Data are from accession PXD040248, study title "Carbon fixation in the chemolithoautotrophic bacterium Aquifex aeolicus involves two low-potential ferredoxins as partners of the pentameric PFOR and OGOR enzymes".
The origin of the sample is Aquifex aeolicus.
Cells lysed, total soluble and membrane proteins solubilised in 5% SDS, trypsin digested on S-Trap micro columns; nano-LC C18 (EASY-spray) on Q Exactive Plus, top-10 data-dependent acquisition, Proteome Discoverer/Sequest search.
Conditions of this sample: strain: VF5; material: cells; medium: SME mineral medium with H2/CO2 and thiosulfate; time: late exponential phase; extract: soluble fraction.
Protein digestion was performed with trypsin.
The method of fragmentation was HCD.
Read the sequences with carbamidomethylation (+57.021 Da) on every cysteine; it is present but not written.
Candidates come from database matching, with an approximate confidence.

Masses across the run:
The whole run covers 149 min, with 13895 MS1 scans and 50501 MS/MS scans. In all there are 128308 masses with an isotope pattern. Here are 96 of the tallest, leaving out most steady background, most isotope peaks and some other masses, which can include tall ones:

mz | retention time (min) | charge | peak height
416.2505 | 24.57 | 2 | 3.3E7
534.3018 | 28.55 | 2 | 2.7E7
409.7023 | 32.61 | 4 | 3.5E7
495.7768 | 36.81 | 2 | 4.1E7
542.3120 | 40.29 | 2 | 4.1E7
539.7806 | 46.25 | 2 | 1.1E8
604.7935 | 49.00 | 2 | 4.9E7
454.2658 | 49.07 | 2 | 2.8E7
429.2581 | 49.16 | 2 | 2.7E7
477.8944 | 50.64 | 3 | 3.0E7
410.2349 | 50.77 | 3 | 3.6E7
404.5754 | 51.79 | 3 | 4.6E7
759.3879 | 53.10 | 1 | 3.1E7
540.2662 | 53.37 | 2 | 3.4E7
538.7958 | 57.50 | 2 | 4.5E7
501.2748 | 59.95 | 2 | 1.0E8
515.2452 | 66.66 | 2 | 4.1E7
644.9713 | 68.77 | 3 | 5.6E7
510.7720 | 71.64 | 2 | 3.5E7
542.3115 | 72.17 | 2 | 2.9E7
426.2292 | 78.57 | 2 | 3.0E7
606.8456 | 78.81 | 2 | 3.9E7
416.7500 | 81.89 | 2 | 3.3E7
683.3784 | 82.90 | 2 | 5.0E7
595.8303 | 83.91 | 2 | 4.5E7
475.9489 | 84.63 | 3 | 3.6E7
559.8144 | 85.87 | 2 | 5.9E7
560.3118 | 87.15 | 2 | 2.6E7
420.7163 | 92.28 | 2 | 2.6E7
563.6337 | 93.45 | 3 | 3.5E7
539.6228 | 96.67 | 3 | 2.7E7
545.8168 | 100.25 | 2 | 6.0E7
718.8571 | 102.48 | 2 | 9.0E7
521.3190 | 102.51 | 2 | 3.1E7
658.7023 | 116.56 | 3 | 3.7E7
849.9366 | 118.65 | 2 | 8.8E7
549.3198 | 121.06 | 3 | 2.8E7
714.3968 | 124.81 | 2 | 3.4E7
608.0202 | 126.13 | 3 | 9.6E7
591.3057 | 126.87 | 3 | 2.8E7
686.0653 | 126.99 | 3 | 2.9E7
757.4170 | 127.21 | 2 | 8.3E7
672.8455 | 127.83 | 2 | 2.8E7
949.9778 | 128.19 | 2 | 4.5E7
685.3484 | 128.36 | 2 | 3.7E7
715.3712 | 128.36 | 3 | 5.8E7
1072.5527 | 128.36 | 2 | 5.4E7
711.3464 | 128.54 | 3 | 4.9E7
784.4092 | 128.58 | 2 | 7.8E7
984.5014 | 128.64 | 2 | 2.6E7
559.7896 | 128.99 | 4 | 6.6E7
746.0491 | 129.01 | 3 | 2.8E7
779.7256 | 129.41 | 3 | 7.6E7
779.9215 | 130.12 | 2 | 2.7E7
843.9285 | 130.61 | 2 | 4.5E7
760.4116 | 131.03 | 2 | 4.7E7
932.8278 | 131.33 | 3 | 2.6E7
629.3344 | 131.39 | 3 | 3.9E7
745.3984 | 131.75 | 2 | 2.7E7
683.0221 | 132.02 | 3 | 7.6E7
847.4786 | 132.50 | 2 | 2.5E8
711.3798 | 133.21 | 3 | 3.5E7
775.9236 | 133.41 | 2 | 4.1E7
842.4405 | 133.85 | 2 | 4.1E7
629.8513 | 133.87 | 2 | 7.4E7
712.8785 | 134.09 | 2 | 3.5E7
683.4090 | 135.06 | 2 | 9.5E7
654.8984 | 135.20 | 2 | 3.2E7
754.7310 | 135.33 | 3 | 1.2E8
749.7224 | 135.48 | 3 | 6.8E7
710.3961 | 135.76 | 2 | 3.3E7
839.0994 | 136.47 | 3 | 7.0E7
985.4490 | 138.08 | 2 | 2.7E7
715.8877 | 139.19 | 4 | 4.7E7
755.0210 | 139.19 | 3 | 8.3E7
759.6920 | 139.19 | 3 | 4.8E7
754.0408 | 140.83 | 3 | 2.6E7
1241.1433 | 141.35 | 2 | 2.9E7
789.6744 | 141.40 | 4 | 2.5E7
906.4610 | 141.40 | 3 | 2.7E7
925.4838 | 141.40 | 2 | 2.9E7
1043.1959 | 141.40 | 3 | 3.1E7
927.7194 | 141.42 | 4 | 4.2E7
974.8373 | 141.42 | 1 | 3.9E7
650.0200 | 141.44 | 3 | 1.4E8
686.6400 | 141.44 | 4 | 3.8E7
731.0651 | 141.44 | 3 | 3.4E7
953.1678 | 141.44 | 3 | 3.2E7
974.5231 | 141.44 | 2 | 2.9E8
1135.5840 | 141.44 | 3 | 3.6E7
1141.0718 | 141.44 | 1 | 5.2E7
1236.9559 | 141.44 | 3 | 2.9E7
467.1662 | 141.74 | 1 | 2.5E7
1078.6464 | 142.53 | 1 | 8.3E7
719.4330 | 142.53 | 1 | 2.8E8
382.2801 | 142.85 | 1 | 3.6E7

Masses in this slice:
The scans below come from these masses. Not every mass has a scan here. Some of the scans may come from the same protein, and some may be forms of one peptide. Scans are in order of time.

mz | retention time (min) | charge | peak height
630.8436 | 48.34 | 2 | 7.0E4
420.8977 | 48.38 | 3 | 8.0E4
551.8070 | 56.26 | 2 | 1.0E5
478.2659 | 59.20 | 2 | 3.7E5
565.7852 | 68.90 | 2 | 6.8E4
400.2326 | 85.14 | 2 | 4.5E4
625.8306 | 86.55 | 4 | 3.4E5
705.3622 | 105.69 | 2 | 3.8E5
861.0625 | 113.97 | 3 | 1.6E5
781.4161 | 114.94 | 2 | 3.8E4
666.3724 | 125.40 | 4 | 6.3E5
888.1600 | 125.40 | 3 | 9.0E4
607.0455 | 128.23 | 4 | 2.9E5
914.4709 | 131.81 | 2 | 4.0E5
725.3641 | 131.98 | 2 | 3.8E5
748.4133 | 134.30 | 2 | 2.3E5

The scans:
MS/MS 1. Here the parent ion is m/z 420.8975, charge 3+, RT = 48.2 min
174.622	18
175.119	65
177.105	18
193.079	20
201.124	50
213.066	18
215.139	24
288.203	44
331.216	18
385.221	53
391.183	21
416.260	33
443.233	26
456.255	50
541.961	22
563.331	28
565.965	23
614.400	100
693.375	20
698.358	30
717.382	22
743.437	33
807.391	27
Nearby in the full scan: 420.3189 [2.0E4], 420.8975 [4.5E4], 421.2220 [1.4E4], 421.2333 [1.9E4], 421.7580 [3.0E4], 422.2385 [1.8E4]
Top hit: RVEAQNFQIR (secure)
Protein: Protein translocase subunit SecA (secA, O67718)
Explained peaks: 175.119 y1 | 385.221 b3 | 456.255 b4 | 288.203 y2 | 416.260 y3 | 698.358 b6 | 563.331 y4

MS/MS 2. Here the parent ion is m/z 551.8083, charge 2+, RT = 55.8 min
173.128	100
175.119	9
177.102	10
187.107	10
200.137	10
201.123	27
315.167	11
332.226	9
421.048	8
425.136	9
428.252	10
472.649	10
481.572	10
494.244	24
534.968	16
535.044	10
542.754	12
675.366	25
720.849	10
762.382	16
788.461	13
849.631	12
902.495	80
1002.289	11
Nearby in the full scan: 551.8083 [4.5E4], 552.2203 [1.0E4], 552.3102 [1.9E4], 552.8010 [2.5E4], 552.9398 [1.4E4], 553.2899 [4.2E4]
Top hit: TVNLTEQGIK (probable)
Protein: Protein translocase subunit SecA (secA, O67718)
Explained peaks: 173.128 a2 | 902.495 y8 | 201.123 b2 | 675.366 y6 | 788.461 y7 | 315.167 b3 | 428.252 b4

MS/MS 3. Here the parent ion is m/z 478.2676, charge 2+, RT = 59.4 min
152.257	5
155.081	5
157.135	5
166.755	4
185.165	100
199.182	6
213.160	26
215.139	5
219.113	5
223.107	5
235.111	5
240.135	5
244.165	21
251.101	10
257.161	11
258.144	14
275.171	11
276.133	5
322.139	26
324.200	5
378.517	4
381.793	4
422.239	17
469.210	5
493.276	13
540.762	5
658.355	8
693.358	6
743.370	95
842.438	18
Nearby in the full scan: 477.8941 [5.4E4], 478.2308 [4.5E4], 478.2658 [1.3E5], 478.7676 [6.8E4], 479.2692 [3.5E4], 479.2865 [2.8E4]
Top hit: IVSYAFQK (secure)
Protein: sulfiredoxin (aq_499, O66789)
Explained peaks: 185.165 a2 | 743.370 y6 | 213.160 b2 | 322.139 int SYA | 842.438 y7 | 422.239 y3 | 258.144 y2-NH3 | 493.276 y4 | 257.161 y2-H2O | 275.171 y2 | 251.101 int SY | 276.133 int FQ | 469.210 int SYAF | 219.113 int AF | 223.107 int SY-CO

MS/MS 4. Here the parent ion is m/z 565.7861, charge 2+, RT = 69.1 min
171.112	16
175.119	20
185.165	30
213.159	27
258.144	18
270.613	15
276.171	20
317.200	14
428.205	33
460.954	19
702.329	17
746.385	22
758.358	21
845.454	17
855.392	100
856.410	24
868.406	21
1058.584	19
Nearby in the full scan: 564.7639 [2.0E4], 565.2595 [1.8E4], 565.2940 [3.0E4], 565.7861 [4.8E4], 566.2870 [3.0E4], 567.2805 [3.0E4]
Top hit: KFPGSYFER (favoured)
Protein: sulfiredoxin (aq_499, O66789), if the peptide is right
Explained peaks: 855.392 y7 | 428.205 y7^2+ | 175.119 y1 | 276.171 b2

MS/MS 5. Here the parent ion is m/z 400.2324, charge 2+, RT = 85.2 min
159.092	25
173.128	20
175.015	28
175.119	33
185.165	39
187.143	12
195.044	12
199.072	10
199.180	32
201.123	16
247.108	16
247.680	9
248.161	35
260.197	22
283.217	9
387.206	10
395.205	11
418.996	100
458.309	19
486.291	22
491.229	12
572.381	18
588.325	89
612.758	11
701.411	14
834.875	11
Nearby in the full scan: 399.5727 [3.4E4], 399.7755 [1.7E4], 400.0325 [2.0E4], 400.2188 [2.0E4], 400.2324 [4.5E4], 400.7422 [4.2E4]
Top hit: no peptide assigned

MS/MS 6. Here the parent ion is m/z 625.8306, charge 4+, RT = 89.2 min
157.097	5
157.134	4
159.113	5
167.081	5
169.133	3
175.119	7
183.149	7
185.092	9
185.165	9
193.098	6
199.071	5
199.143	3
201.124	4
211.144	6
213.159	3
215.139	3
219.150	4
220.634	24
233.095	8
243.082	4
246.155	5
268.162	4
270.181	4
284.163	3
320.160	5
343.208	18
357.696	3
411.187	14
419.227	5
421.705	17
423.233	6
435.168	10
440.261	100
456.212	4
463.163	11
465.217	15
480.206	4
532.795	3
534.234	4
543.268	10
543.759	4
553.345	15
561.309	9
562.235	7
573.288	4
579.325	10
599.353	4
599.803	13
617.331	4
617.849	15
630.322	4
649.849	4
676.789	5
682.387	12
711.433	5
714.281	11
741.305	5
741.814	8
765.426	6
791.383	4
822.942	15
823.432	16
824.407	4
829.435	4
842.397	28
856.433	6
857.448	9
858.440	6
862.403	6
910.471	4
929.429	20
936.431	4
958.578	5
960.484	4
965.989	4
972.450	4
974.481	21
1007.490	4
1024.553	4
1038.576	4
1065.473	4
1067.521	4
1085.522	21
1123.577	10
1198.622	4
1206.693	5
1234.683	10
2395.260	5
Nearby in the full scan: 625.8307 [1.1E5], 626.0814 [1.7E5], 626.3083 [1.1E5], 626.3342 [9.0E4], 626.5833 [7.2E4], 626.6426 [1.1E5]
Top hit: unassigned

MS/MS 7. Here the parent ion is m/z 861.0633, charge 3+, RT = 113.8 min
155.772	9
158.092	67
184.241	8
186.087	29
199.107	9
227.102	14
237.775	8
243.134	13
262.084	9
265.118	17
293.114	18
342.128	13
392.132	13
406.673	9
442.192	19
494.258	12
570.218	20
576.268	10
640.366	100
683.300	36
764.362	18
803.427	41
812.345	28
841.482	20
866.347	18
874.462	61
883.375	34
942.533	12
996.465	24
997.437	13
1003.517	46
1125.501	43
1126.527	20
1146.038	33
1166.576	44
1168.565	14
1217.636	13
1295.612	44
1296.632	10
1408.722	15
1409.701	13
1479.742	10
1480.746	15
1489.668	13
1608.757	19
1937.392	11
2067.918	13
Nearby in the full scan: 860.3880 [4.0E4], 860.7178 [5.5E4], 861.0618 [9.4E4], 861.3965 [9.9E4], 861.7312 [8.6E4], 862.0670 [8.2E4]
Top hit: no confident match

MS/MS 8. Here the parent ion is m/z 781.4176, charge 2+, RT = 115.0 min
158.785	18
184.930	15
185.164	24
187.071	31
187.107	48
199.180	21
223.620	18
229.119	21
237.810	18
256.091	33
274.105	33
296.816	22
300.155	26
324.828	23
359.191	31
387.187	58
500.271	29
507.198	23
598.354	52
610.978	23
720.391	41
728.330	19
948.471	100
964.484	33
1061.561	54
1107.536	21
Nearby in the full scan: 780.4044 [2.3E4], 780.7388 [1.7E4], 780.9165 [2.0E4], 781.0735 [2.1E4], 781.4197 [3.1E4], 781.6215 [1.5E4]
Top hit: GTDILLGGNPEYLAK as its M+1 isotope (probable)
Protein: Protein translocase subunit SecA (secA, O67718)
Explained peaks: 948.471 y9 | 387.187 b4 | 1061.561 y10 | 720.391 y6 | 274.105 b3 | 256.091 b3-H2O | 359.191 a4 | 500.271 b5 | 229.119 int DI

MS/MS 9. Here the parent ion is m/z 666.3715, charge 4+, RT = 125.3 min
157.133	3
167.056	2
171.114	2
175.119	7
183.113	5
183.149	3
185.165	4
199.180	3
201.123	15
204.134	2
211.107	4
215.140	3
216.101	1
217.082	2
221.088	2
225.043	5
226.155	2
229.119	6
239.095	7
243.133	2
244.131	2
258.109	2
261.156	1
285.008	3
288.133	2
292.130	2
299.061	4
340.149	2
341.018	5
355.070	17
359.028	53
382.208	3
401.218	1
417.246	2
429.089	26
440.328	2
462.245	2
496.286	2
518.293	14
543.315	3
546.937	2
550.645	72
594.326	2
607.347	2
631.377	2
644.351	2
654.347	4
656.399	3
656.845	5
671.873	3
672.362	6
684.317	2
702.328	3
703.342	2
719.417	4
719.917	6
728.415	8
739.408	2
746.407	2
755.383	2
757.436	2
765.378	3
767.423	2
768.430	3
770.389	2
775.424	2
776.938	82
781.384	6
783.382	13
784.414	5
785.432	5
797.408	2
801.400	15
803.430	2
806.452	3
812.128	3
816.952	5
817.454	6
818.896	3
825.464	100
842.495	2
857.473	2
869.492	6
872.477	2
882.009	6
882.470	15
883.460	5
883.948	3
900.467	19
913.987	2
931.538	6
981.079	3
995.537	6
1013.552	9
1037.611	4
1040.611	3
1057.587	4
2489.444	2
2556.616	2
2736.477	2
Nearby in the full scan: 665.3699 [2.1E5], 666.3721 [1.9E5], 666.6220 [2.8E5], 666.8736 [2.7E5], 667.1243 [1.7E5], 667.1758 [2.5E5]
Top hit: EVETDKVVIPPIERPLSETLIER (probable)
Protein: sulfiredoxin (aq_499, O66789)
Explained peaks: 825.464 y14^2+ | 776.938 y13^2+ | 550.645 y14^3+ | 900.467 b8 | 882.470 b8-H2O | 201.123 a2 | 801.400 b7 | 518.293 y13^3+ | 783.382 b7-H2O | 1013.552 b9 | 728.415 y12^2+ | 175.119 y1 | 882.009 y15^2+ | 995.537 b9-H2O | 229.119 b2 | 817.454 y14-NH3^2+ M+1 | 719.917 y12-H2O^2+ M+1 | 931.538 y16^2+ | 816.952 y14-NH3^2+ | 1057.587 y9 | 719.417 y12-H2O^2+ | 211.107 b2-H2O | 981.079 y17^2+ | 702.328 b6 | 768.430 y13-NH3^2+ | 671.873 y11^2+ | 812.128 y21^3+ | 215.140 int TL | 607.347 y10^2+ | 244.131 int DK | 217.082 int TD | 684.317 b6-H2O | 631.377 y5 | 417.246 y3 | 872.477 a8 | 340.149 b3-H2O | 496.286 int PIER | 243.133 int IE

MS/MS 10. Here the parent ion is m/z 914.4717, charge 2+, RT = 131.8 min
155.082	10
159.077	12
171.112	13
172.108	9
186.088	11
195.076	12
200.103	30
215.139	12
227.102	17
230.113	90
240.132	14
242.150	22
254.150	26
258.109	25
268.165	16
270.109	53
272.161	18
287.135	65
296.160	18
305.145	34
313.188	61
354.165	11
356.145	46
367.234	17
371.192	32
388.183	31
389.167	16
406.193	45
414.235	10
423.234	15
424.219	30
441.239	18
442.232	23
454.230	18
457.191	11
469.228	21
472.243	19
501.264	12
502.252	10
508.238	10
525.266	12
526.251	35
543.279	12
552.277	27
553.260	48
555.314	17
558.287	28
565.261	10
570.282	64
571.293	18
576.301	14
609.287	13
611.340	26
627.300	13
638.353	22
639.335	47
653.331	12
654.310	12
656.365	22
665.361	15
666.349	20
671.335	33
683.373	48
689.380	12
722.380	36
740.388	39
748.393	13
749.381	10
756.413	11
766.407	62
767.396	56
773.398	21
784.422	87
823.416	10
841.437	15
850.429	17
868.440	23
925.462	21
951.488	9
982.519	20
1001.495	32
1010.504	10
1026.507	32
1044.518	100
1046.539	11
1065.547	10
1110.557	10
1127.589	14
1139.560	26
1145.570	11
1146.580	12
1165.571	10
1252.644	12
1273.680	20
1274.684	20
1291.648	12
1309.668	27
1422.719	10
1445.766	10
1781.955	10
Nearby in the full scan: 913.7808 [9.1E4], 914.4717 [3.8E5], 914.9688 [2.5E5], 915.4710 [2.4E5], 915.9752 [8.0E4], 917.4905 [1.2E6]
Top hit: QAIQELTPEELGLTQGT (secure)
Protein: sulfiredoxin (aq_499, O66789)
Explained peaks: 1044.518 y10 | 230.113 int TQ | 784.422 b7 | 287.135 y3-H2O | 570.282 b5 | 766.407 b7-H2O | 313.188 b3 | 767.396 b7-NH3 | 553.260 b5-NH3 | 683.373 b6 | 639.335 int PEELGL | 356.145 int PEE | 406.193 y4 | 526.251 int PEELG | 305.145 y3 | 1026.507 y10-H2O | 371.192 int IQE | 388.183 y4-H2O | 200.103 b2 | 424.219 b4-NH3 | 558.287 y6-H2O | 552.277 b5-H2O | 1309.668 b12 | 254.150 int GLT-H2O | 1139.560 b10 | 258.109 int QE | 442.232 int AIQE | 242.150 int IQ | 469.228 int PEEL | 982.519 a9 | 666.349 b6-NH3 | 472.243 int QELT | 441.239 b4 | 272.161 int GLT | 296.160 b3-NH3 | 227.102 int PE | 389.167 y4-NH3 | 665.361 b6-H2O | 423.234 b4-H2O | 576.301 y6 | 171.112 int LG | 1291.648 b12-H2O | 501.264 y5-H2O | 1252.644 b11 | 689.380 y7 | 215.139 int LT | 1146.580 y11 M+1 | 159.077 y2-H2O | 1145.570 y11 | 186.088 int QG | 457.191 int TPEE | 1010.504 b9 | 502.252 y5-NH3 | 172.108 a2

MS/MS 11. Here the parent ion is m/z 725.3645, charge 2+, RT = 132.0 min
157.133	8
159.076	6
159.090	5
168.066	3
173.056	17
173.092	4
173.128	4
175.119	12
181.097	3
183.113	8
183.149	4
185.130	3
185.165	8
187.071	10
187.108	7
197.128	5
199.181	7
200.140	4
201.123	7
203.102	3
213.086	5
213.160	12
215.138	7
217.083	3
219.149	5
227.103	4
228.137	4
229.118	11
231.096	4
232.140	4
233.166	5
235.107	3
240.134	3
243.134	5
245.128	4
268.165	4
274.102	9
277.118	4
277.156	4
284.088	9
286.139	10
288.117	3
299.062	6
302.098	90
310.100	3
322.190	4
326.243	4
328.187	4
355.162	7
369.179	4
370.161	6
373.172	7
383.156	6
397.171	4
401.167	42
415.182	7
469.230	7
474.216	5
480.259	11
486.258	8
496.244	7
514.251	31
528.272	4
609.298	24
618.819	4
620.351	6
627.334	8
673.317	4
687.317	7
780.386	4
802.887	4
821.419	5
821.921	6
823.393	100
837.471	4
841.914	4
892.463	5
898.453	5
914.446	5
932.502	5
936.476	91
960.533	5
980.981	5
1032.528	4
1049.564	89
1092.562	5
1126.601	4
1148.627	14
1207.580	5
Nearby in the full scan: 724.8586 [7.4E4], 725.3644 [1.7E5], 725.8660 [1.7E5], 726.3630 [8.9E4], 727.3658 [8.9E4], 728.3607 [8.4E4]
Top hit: DGEVLIVDEFTGR (secure)
Protein: Protein translocase subunit SecA (secA, O67718)
Explained peaks: 823.393 y7 | 936.476 y8 | 302.098 b3 | 1049.564 y9 | 401.167 b4 | 514.251 b5 | 609.298 y5 | 173.056 b2 | 1148.627 y10 | 213.160 int VL | 175.119 y1 | 229.118 int EV | 480.259 y4 | 187.071 int GE | 286.139 int GEV | 284.088 b3-H2O | 274.102 a3 | 185.165 int VL-CO | 486.258 a5 | 627.334 b6 | 373.172 a4 | 201.123 int EV-CO | 496.244 b5-H2O | 159.076 int TG | 383.156 b4-H2O | 277.118 int EF | 328.187 int IVD | 1032.528 y9-NH3 | 232.140 y2 | 326.243 int VLI

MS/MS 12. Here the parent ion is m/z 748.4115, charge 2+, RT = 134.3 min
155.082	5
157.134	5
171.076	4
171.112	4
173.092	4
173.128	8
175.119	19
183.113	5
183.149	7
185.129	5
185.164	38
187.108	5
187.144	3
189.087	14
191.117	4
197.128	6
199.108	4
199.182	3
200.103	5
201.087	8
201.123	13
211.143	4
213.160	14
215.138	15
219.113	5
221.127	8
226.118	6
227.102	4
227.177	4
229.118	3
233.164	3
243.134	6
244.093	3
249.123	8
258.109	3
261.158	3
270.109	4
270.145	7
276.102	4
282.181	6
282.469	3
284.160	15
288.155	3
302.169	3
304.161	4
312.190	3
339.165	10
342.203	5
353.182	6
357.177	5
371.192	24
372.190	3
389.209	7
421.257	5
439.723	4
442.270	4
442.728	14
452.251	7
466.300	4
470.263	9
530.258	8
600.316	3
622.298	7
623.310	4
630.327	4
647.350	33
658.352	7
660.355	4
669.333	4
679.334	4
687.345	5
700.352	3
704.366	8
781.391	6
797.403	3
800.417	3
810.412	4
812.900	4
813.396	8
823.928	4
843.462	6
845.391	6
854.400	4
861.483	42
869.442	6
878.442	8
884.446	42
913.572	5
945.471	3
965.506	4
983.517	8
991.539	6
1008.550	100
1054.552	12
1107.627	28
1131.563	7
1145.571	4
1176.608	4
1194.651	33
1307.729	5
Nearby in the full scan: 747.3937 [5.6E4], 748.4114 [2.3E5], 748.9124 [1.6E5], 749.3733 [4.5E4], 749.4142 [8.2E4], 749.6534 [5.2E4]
Top hit: TSLSVFLTPEFVR (secure)
Protein: Uncharacterized protein aq_2144 (aq_2144, O67900)
Explained peaks: 1008.550 y8 | 861.483 y7 | 1194.651 y10 | 647.350 y5 | 1107.627 y9 | 371.192 b4-H2O | 175.119 y1 | 284.160 b3-H2O | 215.138 int LT | 189.087 b2 | 201.123 int SL | 470.263 b5-H2O | 173.128 int SL-CO | 270.145 int SLS-H2O | 197.128 int LT-H2O | 183.113 int SL-H2O | 1307.729 y11 | 187.108 int SV | 421.257 y3 | 171.076 b2-H2O | 227.102 int PE | 171.112 int TP-CO | 630.327 y5-NH3 | 199.108 int TP | 261.158 int FL | 302.169 b3 | 233.164 int FL-CO | 288.155 int SLS | 187.144 int LT-CO | 312.190 int LTP

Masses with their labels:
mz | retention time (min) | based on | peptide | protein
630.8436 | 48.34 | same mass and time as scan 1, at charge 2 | RVEAQNFQIR | secA
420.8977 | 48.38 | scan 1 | RVEAQNFQIR | secA
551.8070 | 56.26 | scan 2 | TVNLTEQGIK | secA
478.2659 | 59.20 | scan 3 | IVSYAFQK | sulfiredoxin (O66789)
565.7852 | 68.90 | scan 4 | KFPGSYFER (uncertain) | sulfiredoxin (O66789), if the peptide is right
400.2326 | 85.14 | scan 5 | unknown | -
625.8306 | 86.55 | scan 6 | unknown | -
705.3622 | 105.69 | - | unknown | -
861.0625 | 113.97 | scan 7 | unknown | -
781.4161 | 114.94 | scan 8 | GTDILLGGNPEYLAK as its M+1 isotope | secA
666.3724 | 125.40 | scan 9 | EVETDKVVIPPIERPLSETLIER | sulfiredoxin (O66789)
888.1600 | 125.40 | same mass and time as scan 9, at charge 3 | EVETDKVVIPPIERPLSETLIER | sulfiredoxin (O66789)
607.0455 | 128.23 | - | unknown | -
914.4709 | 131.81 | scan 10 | QAIQELTPEELGLTQGT | sulfiredoxin (O66789)
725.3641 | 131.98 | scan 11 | DGEVLIVDEFTGR | secA
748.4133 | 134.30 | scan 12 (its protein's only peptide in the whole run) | TSLSVFLTPEFVR | aq_2144 (rests on one peptide)

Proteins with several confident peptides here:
- Scans 1, 2, 8 and 11: 4 peptides of Protein translocase subunit SecA (secA, O67718). These scans cover residues 321-330, 373-385, 593-607 and 728-737 of its 984 residues.
- Scans 3, 9 and 10: 3 peptides of sulfiredoxin (aq_499, O66789). These scans cover residues 21-43, 221-228 and 250-266 of its 266 residues. Scan 4 may belong here too.